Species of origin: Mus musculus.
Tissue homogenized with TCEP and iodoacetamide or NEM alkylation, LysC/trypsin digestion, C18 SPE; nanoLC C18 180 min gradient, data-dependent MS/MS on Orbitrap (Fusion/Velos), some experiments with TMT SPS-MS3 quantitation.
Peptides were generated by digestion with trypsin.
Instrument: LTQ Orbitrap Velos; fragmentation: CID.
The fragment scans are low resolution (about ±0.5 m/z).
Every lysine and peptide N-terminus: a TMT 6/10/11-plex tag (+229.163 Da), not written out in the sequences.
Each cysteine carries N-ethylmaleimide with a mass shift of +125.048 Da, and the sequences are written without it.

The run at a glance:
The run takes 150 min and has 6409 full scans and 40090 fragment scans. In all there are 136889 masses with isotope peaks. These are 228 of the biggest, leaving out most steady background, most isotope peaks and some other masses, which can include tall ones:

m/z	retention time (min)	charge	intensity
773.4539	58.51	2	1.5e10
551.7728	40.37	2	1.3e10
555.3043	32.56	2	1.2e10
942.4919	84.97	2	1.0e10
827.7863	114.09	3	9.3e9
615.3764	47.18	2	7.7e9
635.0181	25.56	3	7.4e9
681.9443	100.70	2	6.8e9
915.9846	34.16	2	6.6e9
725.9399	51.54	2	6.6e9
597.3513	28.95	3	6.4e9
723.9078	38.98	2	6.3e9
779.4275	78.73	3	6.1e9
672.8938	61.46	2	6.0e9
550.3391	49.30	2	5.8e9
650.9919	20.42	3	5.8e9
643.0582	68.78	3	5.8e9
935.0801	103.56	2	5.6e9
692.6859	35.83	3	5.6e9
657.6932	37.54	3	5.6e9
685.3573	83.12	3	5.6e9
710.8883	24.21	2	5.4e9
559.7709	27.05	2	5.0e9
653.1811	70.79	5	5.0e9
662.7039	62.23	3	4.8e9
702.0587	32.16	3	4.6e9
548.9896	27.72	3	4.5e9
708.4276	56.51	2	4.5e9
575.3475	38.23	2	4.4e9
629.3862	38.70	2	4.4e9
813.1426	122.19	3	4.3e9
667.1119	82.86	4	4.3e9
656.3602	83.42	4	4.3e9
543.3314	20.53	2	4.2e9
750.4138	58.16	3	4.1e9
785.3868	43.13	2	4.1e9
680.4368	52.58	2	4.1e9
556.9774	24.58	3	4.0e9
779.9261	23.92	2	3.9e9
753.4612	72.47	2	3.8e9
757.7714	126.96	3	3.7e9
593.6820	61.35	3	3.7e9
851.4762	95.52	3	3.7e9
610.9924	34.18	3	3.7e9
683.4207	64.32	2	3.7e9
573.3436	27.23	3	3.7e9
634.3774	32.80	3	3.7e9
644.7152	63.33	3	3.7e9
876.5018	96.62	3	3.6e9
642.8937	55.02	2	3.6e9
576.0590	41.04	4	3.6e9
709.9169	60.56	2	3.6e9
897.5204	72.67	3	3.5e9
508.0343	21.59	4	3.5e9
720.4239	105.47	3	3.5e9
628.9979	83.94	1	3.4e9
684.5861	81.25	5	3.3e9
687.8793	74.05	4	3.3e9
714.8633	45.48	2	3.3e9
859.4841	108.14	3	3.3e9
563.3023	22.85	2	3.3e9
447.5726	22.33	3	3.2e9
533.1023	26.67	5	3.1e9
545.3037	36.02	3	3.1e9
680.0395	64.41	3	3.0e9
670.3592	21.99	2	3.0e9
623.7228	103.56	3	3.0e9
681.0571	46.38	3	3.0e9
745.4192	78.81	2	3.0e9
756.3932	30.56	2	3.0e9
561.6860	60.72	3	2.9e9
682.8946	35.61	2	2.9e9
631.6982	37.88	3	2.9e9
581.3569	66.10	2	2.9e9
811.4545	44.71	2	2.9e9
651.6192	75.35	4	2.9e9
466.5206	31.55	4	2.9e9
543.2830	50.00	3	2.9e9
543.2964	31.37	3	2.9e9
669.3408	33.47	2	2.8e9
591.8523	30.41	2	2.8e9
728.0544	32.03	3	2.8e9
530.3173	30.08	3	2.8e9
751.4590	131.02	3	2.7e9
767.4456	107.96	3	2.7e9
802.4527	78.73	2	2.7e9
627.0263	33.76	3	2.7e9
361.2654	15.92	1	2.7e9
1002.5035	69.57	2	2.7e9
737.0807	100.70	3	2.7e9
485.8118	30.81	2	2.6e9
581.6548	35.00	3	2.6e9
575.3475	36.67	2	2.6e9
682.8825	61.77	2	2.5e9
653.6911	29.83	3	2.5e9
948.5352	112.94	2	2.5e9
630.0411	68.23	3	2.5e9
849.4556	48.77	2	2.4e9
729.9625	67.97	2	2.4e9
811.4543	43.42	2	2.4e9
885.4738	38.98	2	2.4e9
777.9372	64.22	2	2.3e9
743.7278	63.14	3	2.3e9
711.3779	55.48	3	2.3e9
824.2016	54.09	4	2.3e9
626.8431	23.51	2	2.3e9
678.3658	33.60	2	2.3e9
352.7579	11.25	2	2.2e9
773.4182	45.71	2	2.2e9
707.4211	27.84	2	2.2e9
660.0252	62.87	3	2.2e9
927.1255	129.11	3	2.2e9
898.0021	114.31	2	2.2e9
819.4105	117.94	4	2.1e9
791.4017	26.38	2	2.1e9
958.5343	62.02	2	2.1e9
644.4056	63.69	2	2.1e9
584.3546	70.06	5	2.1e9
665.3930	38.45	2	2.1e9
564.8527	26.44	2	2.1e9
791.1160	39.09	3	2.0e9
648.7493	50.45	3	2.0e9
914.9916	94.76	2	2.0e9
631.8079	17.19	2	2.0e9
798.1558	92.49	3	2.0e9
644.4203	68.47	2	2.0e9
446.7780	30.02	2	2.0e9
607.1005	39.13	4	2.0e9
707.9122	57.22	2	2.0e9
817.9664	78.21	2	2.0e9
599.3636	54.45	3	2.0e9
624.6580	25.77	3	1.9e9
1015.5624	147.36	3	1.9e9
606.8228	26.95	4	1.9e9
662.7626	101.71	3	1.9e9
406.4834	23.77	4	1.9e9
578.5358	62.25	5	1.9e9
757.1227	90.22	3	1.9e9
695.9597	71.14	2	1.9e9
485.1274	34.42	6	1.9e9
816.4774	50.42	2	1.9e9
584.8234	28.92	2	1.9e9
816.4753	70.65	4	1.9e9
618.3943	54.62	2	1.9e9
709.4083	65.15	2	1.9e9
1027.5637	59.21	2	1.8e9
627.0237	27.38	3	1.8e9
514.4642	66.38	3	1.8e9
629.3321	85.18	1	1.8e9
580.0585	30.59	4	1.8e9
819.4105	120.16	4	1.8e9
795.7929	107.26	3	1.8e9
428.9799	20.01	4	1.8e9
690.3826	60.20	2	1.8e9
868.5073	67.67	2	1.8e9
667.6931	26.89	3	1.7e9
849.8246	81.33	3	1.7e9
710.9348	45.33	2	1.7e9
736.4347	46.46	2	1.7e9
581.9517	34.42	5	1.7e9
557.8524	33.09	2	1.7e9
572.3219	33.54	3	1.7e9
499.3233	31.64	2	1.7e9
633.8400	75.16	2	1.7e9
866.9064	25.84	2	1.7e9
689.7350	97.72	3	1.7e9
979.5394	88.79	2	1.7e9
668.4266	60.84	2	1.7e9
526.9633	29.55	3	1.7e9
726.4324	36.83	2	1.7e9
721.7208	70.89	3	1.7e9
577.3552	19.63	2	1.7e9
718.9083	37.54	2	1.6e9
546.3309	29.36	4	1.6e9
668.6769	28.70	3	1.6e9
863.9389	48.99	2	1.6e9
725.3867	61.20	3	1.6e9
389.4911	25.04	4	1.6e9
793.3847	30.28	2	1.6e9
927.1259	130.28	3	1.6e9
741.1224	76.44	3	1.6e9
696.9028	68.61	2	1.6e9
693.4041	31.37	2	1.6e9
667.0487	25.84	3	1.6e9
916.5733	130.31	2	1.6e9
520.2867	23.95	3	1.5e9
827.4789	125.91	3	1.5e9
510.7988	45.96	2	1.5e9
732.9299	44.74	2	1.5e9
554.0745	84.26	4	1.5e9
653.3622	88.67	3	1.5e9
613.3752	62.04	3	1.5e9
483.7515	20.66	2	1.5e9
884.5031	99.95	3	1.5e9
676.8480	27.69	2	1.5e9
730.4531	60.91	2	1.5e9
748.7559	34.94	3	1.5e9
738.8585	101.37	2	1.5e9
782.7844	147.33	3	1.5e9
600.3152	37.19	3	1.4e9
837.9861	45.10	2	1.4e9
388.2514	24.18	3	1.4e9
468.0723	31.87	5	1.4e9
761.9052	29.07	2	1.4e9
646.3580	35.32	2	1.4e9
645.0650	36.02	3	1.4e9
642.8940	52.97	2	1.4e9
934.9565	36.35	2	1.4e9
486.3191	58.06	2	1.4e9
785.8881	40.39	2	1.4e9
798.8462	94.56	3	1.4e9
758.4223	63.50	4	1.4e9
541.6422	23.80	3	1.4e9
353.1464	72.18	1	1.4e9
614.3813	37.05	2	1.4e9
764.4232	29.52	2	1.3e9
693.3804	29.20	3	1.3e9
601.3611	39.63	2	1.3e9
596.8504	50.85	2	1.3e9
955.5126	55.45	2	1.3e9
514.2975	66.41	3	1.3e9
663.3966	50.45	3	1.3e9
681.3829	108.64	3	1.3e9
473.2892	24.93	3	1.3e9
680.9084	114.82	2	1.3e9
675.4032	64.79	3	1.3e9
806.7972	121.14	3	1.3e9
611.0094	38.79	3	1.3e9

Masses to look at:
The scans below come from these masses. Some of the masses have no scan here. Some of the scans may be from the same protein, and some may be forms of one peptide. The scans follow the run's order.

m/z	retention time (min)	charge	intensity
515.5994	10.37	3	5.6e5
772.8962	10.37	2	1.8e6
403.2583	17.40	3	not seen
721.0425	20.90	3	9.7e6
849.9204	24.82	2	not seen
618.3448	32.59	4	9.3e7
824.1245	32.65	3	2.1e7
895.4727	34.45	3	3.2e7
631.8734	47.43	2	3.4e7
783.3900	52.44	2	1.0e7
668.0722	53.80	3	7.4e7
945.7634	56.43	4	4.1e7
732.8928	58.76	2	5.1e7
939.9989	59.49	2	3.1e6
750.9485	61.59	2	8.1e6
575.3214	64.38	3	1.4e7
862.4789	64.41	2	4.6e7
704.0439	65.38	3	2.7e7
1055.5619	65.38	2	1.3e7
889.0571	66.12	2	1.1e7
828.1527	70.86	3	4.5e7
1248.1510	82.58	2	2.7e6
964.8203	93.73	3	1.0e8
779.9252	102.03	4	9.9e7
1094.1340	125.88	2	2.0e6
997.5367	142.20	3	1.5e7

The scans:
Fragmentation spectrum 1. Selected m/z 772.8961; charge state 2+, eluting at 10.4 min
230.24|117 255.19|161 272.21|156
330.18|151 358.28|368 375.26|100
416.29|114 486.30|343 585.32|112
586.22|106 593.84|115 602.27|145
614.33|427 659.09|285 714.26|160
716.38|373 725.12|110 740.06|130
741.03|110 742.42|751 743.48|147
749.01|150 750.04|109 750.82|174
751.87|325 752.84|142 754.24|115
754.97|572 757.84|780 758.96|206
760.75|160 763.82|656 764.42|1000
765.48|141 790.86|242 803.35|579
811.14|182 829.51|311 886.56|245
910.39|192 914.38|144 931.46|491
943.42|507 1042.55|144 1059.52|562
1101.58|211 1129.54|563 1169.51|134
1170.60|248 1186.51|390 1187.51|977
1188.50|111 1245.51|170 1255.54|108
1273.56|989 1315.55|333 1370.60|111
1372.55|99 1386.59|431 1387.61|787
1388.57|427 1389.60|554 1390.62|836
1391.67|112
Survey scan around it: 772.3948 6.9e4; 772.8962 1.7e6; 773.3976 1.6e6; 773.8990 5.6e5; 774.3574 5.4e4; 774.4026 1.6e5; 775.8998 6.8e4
Peptide: QQQQSGGWGSPR (confident)
Source protein: Leucine-rich repeat and calponin homology domain-containing protein 4 (Lrch4, Q921G6)
Peak labels:
1273.56 b10
1187.51 y11
742.42 b4
763.82 parent-H2O^2
803.35 y8
1129.54 b8
1059.52 y10
943.42 b7
931.46 y9
614.33 b3
1186.51 b9
716.38 y7
358.28 b1
486.30 b2
829.51 b5
1170.60 y11-NH3
886.56 b6
1101.58 a8
255.19 y2-NH3
272.21 y2
330.18 a1
743.48 b4+i
602.27 y5
1042.55 y10-NH3
914.38 y9-NH3
1169.51 b9-NH3 or y11-H2O
416.29 y4
585.32 y5-NH3 or y11-H2O^2
1370.60 b11
1188.50 y11+i
1255.54 b10-H2O

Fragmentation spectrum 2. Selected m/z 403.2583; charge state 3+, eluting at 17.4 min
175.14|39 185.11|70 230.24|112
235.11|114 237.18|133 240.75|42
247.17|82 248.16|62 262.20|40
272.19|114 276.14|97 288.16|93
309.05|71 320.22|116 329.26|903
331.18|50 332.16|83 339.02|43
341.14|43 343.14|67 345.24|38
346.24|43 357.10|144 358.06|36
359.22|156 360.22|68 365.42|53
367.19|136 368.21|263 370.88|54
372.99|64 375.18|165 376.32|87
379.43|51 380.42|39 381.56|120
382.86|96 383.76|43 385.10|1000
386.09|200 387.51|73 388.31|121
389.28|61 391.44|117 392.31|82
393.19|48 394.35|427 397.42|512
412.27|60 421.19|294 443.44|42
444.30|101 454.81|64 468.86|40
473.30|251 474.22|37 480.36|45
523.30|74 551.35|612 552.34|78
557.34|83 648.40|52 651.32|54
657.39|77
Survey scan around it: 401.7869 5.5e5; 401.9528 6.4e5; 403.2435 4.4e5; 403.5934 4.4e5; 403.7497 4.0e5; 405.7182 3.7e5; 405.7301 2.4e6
Peptide: HLAPSPK (confident)
Source protein: Coiled-coil domain-containing protein 80 (Ccdc80, Q8R2G6)
Peak labels:
329.26 y4^2
551.35 b3
397.42 parent-H2O^3
421.19 y6^2
368.21 b5^2
473.30 y2
359.22 y1-NH3 or b5-H2O^2
367.19 b1
237.18 y2^2
276.14 b3^2
552.34 b3+i
657.39 y4
523.30 a3
648.40 b4
480.36 b2
474.22 y2+i

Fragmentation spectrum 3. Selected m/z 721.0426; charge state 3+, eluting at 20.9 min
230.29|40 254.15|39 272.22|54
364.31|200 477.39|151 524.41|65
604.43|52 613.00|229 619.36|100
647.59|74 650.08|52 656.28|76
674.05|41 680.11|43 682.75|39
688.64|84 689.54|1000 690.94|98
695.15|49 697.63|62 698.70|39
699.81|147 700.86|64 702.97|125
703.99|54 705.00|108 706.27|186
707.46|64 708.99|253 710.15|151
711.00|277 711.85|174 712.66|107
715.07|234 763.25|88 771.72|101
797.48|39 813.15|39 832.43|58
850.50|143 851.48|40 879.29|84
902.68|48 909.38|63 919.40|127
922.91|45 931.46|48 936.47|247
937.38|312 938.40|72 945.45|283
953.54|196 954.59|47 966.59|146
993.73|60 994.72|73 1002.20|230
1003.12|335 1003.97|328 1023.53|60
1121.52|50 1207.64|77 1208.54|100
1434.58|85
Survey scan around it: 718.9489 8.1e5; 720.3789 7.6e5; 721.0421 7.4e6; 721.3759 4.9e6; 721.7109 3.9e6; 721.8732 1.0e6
Peptide: SSSQSGSSPSSPESVLRPR (confident)
Source protein: Leucine-rich repeat and calponin homology domain-containing protein 4 (Lrch4, Q921G6)
Peak labels:
937.38 b8
945.45 b17^2
708.99 b13-H2O^2
936.47 y8-NH3 or b17-H2O^2
715.07 parent-H2O^3
613.00 y11^2
364.31 y6^2
953.54 y8
706.27 b5
477.39 y8^2
699.81 y13^2
850.50 b7
919.40 b8-H2O
771.72 y15^2
1208.54 b11
619.36 b4
690.94 y13-H2O^2
763.25 b6
1434.58 b13
879.29 y17^2
1207.64 y11-NH3
656.28 y12^2
938.40 b8+i
524.41 y4-NH3
707.46 b5+i
909.38 a8
1023.53 y9-NH3
832.43 b7-H2O
272.22 y2
1121.52 b10
954.59 y8+i
922.91 y18^2
851.48 b7+i
254.15 y2-H2O

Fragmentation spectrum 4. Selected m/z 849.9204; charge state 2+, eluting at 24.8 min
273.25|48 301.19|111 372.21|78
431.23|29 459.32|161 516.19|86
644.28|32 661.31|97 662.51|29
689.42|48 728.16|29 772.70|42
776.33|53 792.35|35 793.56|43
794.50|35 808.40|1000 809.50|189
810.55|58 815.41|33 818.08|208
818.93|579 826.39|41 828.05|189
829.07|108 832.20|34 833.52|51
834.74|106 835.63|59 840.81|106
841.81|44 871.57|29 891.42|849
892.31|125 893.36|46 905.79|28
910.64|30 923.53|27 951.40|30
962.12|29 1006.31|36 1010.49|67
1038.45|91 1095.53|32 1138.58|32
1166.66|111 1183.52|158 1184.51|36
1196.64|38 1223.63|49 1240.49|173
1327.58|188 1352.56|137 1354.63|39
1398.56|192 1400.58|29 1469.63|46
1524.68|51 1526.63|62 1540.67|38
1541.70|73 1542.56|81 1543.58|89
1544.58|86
Peptide: AASGPYDFGAGETAR (confident)
Source protein: Atypical kinase COQ8B, mitochondrial (Coq8b, Q566J8)
Peak labels:
808.40 y8
891.42 b7
1398.56 y14
809.50 y8+i
1327.58 y13
1240.49 y12
459.32 b3
1183.52 y11
1352.56 b12
892.31 b7+i
1166.66 b10
301.19 b1
840.81 parent-H2O^2
661.31 y7
1038.45 b8
516.19 b4 or y5-NH3
372.21 b2
1010.49 a8
776.33 b6
1524.68 b14
1223.63 b11
273.25 a1
1184.51 y11+i
644.28 y7-NH3
1095.53 b9
1138.58 a10
431.23 a3
923.53 y9

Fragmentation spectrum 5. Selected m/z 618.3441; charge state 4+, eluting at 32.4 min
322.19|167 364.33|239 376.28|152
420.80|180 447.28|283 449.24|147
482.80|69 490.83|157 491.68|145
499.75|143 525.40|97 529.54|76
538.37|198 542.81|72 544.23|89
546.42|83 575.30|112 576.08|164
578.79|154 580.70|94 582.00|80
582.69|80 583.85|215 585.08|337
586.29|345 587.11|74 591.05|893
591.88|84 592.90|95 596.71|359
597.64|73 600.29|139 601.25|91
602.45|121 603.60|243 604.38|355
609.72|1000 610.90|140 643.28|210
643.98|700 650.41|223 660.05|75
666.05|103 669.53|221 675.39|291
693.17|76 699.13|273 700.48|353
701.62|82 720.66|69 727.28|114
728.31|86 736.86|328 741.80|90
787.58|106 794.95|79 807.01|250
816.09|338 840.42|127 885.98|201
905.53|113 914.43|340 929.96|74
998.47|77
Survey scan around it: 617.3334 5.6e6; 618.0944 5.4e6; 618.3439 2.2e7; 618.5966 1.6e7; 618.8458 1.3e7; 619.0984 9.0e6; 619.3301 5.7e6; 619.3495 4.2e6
Peptide: HNMDIGTWDNKGPVAK (confident)
Source protein: YTH domain-containing family protein 2 (Ythdf2, Q91YT7)
Peak labels:
591.05 b11^3
643.98 y8^2
700.48 y5
586.29 y7^2
914.43 b12^2
816.09 y11^2
736.86 y9^2
447.28 y2
364.33 b4^2
650.41 b9^2
643.28 y4
885.98 b11^2
420.80 b5^2
376.28 y1
449.24 b6^2
499.75 b7^2
840.42 b5
727.28 b4
787.58 y10^2
592.90 b8^2
546.42 y3
701.62 y5+i
998.47 b7
929.96 y13^2

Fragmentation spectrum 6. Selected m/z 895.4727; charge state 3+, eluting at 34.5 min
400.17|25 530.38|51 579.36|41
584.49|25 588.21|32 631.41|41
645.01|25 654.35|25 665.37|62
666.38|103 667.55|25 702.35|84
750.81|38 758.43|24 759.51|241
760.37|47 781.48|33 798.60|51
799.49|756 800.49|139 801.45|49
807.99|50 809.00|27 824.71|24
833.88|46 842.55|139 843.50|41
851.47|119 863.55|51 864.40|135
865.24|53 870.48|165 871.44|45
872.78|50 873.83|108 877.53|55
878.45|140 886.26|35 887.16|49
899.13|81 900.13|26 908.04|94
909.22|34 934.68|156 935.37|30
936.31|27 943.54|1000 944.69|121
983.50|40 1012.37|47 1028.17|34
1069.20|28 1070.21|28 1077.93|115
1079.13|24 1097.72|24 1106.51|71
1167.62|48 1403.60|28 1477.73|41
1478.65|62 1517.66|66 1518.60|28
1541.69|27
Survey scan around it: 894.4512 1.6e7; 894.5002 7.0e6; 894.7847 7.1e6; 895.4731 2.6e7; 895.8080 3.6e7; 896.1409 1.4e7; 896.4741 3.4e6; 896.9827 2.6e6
Peptide: TSHVENDYIDNPSLAPATGPK (confident)
Source protein: Protein sprouty homolog 4 (Spry4, Q9WTP2)
Peak labels:
943.54 b15^2
799.49 y6
759.51 b11^2
870.48 y7
934.68 b15-H2O^2
800.49 y6+i
842.55 b13-H2O^2
851.47 b13^2
1077.93 b18^2
908.04 b14^2
702.35 y5 or b10^2
899.13 b14-H2O^2
1106.51 b19^2
1517.66 b11
530.38 y3
807.99 b12^2
1167.62 y10
1012.37 b7
871.44 y7+i
631.41 y4
781.48 y6-H2O
588.21 b8^2
1403.60 b10
1518.60 b11+i
654.35 b4
584.49 y10^2

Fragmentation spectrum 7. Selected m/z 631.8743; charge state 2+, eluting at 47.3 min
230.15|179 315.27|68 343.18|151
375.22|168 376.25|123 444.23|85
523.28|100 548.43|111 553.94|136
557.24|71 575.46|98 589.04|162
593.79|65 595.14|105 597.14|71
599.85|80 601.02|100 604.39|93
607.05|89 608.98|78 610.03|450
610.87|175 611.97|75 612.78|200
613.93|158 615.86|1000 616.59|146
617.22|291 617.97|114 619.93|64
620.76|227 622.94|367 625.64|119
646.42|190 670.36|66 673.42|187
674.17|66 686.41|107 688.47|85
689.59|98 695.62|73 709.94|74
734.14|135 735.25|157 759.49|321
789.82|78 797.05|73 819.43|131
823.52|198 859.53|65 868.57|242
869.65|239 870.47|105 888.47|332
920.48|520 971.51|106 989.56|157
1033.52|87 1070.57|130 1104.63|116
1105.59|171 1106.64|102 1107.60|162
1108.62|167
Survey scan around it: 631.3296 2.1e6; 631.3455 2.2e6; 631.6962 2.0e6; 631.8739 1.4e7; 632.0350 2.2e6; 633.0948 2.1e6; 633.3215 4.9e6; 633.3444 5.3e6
Peptide: ITMAIETVR (confident)
Source protein: Transcobalamin-2 (Tcn2, O88968)
Peak labels:
920.48 y8
622.94 parent-H2O^2
888.47 b6
759.49 b5
617.22 y5
646.42 b4
375.22 y3
989.56 b7
343.18 b1
819.43 y7
1070.57 b8-H2O
971.51 b7-H2O
575.46 b3
444.23 b2
688.47 y6
557.24 b3-H2O
315.27 a1
670.36 y6-H2O

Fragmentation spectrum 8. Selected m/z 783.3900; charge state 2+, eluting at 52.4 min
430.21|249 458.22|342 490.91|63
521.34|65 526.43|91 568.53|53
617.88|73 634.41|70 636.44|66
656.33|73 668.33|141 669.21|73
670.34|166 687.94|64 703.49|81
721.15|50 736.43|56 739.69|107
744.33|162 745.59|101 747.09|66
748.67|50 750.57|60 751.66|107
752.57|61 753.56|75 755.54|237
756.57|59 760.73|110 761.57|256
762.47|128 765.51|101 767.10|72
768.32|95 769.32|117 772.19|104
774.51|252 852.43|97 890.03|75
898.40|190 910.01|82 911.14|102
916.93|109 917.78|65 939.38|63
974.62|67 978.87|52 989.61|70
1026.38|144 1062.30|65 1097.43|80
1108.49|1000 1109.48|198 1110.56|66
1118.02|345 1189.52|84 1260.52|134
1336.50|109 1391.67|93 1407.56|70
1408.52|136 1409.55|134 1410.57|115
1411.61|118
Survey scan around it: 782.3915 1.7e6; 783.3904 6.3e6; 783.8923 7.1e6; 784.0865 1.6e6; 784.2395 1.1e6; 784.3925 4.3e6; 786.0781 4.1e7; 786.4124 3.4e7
Peptide: CPTLEQYAMR (confident)
Source protein: T-complex protein 1 subunit epsilon (Cct5, P80316)
Peak labels:
1108.49 y9
458.22 b1
774.51 parent-H2O^2
430.21 a1
1109.48 y9+i
898.40 b5
1026.38 b6
668.33 y5
1260.52 b8
769.32 b4
1391.67 b9
1189.52 b7
656.33 b3
669.21 y5+i

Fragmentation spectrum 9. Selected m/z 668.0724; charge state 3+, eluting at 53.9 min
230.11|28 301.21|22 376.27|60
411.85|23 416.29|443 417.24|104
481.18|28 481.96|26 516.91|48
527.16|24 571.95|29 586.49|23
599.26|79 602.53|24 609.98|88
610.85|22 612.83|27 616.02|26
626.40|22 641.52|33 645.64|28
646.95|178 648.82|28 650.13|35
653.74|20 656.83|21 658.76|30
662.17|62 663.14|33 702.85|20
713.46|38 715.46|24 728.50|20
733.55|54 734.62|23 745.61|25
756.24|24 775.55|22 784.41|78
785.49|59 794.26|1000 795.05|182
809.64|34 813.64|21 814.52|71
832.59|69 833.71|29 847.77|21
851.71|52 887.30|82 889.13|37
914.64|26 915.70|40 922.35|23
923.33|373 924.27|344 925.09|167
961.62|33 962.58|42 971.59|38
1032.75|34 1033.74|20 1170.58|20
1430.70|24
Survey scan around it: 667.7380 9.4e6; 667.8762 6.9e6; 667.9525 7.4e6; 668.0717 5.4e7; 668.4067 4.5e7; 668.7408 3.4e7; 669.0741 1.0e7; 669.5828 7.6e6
Peptide: ADPSLAWAEVKK (confident)
Source protein: N-acetylated-alpha-linked acidic dipeptidase 2 (Naalad2, Q9CZR2)
Peak labels:
794.26 y10^2
416.29 b2
417.24 b2+i
609.98 y6^2
784.41 b6
832.59 y3
376.27 y1
733.55 y2
851.71 y11^2
516.91 y5^2
713.46 b5
1032.75 y5
961.62 y4
833.71 y3+i
645.64 y7^2
745.61 y9^2
734.62 y2+i
301.21 b1
1033.74 y5+i
1170.58 b9

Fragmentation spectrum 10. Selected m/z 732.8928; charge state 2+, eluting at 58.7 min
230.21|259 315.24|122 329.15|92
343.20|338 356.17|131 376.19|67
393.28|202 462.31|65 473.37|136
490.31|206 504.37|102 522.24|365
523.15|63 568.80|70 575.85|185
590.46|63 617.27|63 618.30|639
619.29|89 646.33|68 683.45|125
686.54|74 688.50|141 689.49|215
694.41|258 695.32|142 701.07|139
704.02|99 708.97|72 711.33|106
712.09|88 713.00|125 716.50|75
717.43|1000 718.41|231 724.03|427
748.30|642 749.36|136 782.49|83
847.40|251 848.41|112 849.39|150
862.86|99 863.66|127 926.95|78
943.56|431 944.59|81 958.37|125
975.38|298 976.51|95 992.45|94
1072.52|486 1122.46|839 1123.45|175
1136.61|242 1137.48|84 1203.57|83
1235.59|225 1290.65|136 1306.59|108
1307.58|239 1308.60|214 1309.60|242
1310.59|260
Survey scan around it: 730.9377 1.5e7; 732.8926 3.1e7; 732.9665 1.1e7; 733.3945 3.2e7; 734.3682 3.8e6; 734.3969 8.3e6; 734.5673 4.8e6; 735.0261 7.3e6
Peptide: LFQVPEEMSR (confident)
Source protein: Rho GTPase-activating protein 7 (Dlc1, Q9R0Z9)
Peak labels:
717.43 b4
1122.46 y9
748.30 y6
618.30 b3
1072.52 b7
943.56 b6
724.03 parent-H2O^2
522.24 y4
343.20 b1
975.38 y8
847.40 y7
718.41 b4+i
689.49 a4
490.31 b2
393.28 y3
1123.45 y9+i
749.36 y6+i
1290.65 b9
958.37 y8-NH3
315.24 a1
848.41 y7+i
976.51 y8+i
619.29 b3+i
1203.57 b8
944.59 b6+i
376.19 y3-NH3
462.31 a2
523.15 y4+i
590.46 a3

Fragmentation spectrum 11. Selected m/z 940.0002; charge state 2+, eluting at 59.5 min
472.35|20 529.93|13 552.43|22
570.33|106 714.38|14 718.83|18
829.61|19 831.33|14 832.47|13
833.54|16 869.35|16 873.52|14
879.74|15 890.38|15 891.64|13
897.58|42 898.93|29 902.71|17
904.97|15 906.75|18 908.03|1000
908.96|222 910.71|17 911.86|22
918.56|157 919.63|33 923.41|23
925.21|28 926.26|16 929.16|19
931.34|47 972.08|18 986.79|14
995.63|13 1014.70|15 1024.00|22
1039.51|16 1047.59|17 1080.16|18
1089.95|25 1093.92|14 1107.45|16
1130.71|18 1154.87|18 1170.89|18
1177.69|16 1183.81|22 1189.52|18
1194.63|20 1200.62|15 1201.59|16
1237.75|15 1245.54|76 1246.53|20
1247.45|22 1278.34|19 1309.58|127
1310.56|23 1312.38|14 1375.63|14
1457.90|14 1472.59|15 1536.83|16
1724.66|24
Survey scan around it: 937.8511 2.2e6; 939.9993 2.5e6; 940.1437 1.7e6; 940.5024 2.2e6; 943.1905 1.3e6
Peptide: LEAM[+15.9949]YEVIDQGPIR (fairly confident)
Source protein: Coiled-coil domain-containing protein 80 (Ccdc80, Q8R2G6)
Peak labels:
1309.58 b9
570.33 y5
897.58 y8
1310.56 b9+i
552.43 y5-H2O

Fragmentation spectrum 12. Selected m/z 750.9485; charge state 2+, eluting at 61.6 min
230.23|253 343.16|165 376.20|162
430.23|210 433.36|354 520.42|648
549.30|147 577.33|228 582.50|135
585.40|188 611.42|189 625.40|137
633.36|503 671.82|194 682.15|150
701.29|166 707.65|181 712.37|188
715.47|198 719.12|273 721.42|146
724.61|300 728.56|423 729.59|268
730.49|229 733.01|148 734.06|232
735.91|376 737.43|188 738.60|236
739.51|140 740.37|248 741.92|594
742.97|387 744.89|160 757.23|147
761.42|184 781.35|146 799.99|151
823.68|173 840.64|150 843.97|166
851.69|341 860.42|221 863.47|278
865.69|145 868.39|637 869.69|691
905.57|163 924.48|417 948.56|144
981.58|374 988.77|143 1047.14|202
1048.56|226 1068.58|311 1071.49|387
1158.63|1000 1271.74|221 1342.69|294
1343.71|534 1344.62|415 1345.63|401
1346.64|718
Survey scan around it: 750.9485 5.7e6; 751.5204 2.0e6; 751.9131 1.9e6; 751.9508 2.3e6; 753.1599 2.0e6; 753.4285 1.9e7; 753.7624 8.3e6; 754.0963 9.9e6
Peptide: LSFYQLSGK (confident)
Source protein: Intraflagellar transport protein 122 homolog (Ift122, Q6NWV3)
Peak labels:
1158.63 y8
520.42 y3
868.39 b5
741.92 parent-H2O^2
633.36 y4
924.48 y6
1071.49 y7
981.58 b6
433.36 y2
1068.58 b7
740.37 b4
577.33 b3
430.23 b2
712.37 a4
761.42 y5
343.16 b1
376.20 y1
549.30 a3

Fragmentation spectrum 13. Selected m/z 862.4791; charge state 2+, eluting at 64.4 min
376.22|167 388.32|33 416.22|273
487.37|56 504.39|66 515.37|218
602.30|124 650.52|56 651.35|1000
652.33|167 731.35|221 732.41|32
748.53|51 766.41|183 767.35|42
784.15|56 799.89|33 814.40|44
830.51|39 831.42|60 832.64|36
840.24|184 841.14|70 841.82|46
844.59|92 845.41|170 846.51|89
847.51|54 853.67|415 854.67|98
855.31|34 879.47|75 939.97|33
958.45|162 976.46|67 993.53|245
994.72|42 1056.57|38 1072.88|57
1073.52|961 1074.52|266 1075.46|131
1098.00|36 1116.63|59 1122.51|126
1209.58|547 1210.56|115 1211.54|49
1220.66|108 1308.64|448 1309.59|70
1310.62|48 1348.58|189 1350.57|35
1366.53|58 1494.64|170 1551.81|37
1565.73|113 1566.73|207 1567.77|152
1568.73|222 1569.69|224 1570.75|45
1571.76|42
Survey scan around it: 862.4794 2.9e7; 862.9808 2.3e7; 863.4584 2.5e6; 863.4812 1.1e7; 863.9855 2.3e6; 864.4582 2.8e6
Peptide: WVSENLDFQK (confident)
Source protein: Endoplasmic reticulum mannosyl-oligosaccharide 1,2-alpha-mannosidase (Man1b1, A2AJ15)
Peak labels:
651.35 y3
1073.52 b7
1209.58 y8
1308.64 y9
853.67 parent-H2O^2
416.22 b1
1074.52 b7+i
993.53 y6
731.35 b4
515.37 b2
1348.58 b9
766.41 y4
845.41 b5
376.22 y1
652.33 y3+i
958.45 b6
1122.51 y7
602.30 b3
1210.56 y8+i
1220.66 b8
846.51 b5+i
879.47 y5
1309.59 y9+i
976.46 y6-NH3
504.39 y2
994.72 y6+i
767.35 y4+i
1056.57 b7-NH3
388.32 a1
732.41 b4+i

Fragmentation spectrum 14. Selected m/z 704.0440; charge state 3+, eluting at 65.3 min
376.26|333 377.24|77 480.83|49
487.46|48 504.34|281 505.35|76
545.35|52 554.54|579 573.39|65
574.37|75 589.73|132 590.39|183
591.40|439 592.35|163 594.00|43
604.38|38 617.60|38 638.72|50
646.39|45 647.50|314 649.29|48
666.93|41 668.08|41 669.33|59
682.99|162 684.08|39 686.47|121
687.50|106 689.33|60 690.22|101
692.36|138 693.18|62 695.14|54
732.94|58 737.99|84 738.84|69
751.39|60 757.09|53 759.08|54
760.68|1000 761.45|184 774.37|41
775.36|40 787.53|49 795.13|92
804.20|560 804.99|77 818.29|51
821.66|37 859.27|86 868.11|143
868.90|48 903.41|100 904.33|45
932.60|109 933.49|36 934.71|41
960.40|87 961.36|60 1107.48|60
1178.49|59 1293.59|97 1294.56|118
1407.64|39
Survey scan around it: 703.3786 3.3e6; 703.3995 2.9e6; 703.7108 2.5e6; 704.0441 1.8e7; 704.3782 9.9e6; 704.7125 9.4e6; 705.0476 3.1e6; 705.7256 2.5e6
Peptide: ESAEQEGFADILSQK (confident)
Source protein: Endoplasmic reticulum mannosyl-oligosaccharide 1,2-alpha-mannosidase (Man1b1, A2AJ15)
Peak labels:
760.68 b12^2
554.54 b8^2
804.20 b13^2
591.40 y3
376.26 y1
647.50 b10^2
504.34 y2
592.35 y3+i
868.11 b14^2
589.73 b9^2
686.47 y4-H2O
932.60 y6
903.41 b6
1293.59 b10
795.13 b13-H2O^2
960.40 b7
377.24 y1+i
505.35 y2+i
574.37 y3-NH3
573.39 y3-H2O
751.39 b12-H2O^2
1107.48 b8
961.36 b7+i
1178.49 b9
732.94 y11^2
545.35 b8-H2O^2
480.83 b7^2
904.33 b6+i
646.39 b4
774.37 b5
604.38 y9^2
933.49 y6+i

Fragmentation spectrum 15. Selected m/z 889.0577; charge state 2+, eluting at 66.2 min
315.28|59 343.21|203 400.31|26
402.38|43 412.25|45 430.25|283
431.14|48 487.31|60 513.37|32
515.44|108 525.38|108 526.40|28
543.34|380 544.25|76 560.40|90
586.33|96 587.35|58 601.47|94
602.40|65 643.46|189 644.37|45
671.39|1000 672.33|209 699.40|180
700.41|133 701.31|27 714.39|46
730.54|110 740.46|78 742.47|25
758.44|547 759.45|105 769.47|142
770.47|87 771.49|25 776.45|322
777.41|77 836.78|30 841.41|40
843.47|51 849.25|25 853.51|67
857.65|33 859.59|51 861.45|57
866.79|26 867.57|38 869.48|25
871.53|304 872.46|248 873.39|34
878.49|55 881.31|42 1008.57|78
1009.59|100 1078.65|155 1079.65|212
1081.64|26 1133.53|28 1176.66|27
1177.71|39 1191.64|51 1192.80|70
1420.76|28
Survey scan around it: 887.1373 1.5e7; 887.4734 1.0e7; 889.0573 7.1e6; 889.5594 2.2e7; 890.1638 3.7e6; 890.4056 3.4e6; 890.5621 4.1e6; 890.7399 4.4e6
Peptide: QEVLPVLPAPQK (fairly confident)
Source protein: Endoplasmic reticulum mannosyl-oligosaccharide 1,2-alpha-mannosidase (Man1b1, A2AJ15)
Peak labels:
671.39 a4
699.40 b4
1078.65 y8
769.47 y5
586.33 b3
601.47 y3
770.47 y5+i
1008.57 b7
878.49 b6-NH3
867.57 a6
1176.66 b9

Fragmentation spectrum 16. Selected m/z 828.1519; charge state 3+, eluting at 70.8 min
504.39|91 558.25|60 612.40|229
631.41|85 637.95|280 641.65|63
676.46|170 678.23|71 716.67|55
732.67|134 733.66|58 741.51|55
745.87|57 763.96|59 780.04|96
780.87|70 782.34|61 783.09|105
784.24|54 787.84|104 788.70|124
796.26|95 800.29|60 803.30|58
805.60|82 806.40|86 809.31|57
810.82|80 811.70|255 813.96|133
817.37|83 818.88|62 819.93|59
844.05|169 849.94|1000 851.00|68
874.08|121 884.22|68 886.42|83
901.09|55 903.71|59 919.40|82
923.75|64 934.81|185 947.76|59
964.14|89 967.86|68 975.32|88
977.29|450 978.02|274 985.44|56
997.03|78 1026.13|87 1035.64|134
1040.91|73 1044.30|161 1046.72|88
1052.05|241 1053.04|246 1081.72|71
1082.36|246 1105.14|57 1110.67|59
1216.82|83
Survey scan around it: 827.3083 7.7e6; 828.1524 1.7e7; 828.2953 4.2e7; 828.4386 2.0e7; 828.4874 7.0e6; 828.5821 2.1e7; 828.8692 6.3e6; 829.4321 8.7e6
Peptide: unknown

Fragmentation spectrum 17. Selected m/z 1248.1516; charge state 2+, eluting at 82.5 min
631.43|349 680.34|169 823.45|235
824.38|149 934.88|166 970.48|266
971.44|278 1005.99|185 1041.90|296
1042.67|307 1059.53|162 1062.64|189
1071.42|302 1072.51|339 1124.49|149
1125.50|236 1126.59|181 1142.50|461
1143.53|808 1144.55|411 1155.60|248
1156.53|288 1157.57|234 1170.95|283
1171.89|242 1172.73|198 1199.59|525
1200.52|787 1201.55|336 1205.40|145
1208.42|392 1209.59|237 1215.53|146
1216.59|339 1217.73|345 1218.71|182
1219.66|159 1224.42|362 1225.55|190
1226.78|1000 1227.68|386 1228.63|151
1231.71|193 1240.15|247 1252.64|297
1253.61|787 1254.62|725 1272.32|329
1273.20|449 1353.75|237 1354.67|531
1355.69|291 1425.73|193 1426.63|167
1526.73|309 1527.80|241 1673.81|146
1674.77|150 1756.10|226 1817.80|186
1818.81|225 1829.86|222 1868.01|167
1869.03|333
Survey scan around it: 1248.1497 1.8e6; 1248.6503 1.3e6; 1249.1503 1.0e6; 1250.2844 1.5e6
Peptide: ATNYGSFTATPPPTLWEVSAR (fairly confident)
Source protein: Coiled-coil domain-containing protein 80 (Ccdc80, Q8R2G6)
Peak labels:
1142.50 b9
1071.42 b8
1252.64 y11
970.48 b7
1155.60 y10
1353.75 y12
1125.50 b9-NH3
823.45 b6
1126.59 b9-NH3+i
824.38 b6+i
1124.49 b9-H2O
1215.53 a10

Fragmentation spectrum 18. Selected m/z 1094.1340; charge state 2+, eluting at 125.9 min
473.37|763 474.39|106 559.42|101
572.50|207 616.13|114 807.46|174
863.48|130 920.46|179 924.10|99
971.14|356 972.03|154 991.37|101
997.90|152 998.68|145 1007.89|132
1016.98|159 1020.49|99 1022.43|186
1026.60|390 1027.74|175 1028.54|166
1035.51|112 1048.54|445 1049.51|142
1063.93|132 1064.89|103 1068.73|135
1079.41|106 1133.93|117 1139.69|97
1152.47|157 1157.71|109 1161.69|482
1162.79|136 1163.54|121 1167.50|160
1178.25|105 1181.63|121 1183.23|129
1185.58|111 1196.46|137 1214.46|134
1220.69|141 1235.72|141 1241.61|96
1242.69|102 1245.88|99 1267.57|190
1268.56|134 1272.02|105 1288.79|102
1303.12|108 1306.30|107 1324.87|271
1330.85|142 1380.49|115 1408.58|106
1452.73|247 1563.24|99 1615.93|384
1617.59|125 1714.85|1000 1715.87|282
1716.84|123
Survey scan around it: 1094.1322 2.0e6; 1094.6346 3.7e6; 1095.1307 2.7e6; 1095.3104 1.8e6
Peptide: LSETFLQIYQYVPK (confident)
Source protein: Rho GTPase-activating protein 7 (Dlc1, Q9R0Z9)
Peak labels:
1714.85 b12
473.37 y2
1161.69 b8
1048.54 b7
1026.60 y6
1615.93 b11
1715.87 b12+i
1324.87 b9
1452.73 b10
572.50 y3
1267.57 y8
920.46 b6
1027.74 y6+i
807.46 b5
1049.51 b7+i
1162.79 b8+i
1268.56 y8+i
863.48 y5
474.39 y2+i
559.42 b3
1139.69 y7

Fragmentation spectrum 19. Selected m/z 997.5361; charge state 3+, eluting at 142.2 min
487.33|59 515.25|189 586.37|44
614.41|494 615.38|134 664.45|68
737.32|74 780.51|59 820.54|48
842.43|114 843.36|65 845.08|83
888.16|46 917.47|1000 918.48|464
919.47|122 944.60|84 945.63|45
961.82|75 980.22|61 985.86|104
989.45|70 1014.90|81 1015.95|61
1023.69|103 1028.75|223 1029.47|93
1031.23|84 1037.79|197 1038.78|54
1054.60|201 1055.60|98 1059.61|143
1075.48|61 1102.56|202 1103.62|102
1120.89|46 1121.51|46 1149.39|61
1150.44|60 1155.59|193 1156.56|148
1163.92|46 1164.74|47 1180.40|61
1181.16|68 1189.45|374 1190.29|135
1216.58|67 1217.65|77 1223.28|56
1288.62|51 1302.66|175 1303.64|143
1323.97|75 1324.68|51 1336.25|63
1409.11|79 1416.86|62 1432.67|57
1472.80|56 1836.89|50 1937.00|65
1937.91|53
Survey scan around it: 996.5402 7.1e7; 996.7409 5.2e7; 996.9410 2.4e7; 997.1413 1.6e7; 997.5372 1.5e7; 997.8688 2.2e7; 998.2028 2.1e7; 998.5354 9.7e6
Peptide: DGLVPMFINTNSGLFTHPGVFTLGAR (confident)
Source protein: Endoplasmic reticulum mannosyl-oligosaccharide 1,2-alpha-mannosidase (Man1b1, A2AJ15)
Peak labels:
917.47 y9
614.41 b4
1189.45 y22^2
1028.75 b17-H2O^2
1102.56 b8
1054.60 y10
1037.79 b17^2
1155.59 y11
515.25 b3
1302.66 y12
1156.56 y11+i
1303.64 y12+i
615.38 b4+i
842.43 b6
1103.62 b8+i
1055.60 y10+i
845.08 b14^2
989.45 b7
664.45 y6
1216.58 b9
1937.00 b16
843.36 b6+i
780.51 y15^2
487.33 a3
1472.80 y14
1937.91 b16+i
1288.62 b22^2
820.54 y8
888.16 y17^2

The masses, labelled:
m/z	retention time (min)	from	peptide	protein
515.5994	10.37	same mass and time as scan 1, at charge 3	QQQQSGGWGSPR	Lrch4
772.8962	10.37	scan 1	QQQQSGGWGSPR	Lrch4
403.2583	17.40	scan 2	HLAPSPK	Ccdc80
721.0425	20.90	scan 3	SSSQSGSSPSSPESVLRPR	Lrch4
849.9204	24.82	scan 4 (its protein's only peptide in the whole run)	AASGPYDFGAGETAR	Coq8b (rests on one peptide)
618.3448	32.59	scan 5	HNMDIGTWDNKGPVAK	Ythdf2
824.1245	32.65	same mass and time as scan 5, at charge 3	HNMDIGTWDNKGPVAK	Ythdf2
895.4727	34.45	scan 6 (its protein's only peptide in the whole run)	TSHVENDYIDNPSLAPATGPK	Spry4 (rests on one peptide)
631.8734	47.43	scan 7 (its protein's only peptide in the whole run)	ITMAIETVR	Tcn2 (rests on one peptide)
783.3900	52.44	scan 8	CPTLEQYAMR	Cct5
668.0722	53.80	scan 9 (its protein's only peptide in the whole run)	ADPSLAWAEVKK	Naalad2 (rests on one peptide)
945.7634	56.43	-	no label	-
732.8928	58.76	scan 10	LFQVPEEMSR	Dlc1
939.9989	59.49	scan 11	LEAM[+15.9949]YEVIDQGPIR	Ccdc80
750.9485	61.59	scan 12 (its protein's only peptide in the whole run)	LSFYQLSGK	Ift122 (rests on one peptide)
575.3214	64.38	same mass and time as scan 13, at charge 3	WVSENLDFQK	Man1b1
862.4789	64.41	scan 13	WVSENLDFQK	Man1b1
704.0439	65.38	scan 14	ESAEQEGFADILSQK	Man1b1
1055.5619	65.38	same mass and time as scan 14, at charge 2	ESAEQEGFADILSQK	Man1b1
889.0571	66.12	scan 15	QEVLPVLPAPQK	Man1b1
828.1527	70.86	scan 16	no label	-
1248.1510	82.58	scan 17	ATNYGSFTATPPPTLWEVSAR	Ccdc80
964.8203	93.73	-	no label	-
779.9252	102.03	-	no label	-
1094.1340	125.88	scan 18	LSETFLQIYQYVPK	Dlc1
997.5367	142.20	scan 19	DGLVPMFINTNSGLFTHPGVFTLGAR	Man1b1

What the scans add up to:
- Scans 1 and 3: 2 peptides of Leucine-rich repeat and calponin homology domain-containing protein 4 (Lrch4, Q921G6). These scans cover residues 418-429 and 511-529 of its 680 residues.
- Scans 2, 11 and 17: 3 peptides of Coiled-coil domain-containing protein 80 (Ccdc80, Q8R2G6). These scans cover residues 254-267, 437-457 and 602-608 of its 949 residues.
- Scans 10 and 18: 2 peptides of Rho GTPase-activating protein 7 (Dlc1, Q9R0Z9). These scans cover residues 730-743 and 847-856 of its 1092 residues.
- Scans 13, 14, 15 and 19: 4 peptides of Endoplasmic reticulum mannosyl-oligosaccharide 1,2-alpha-mannosidase (Man1b1, A2AJ15). These scans cover residues 89-115, 272-281 and 395-420 of its 658 residues.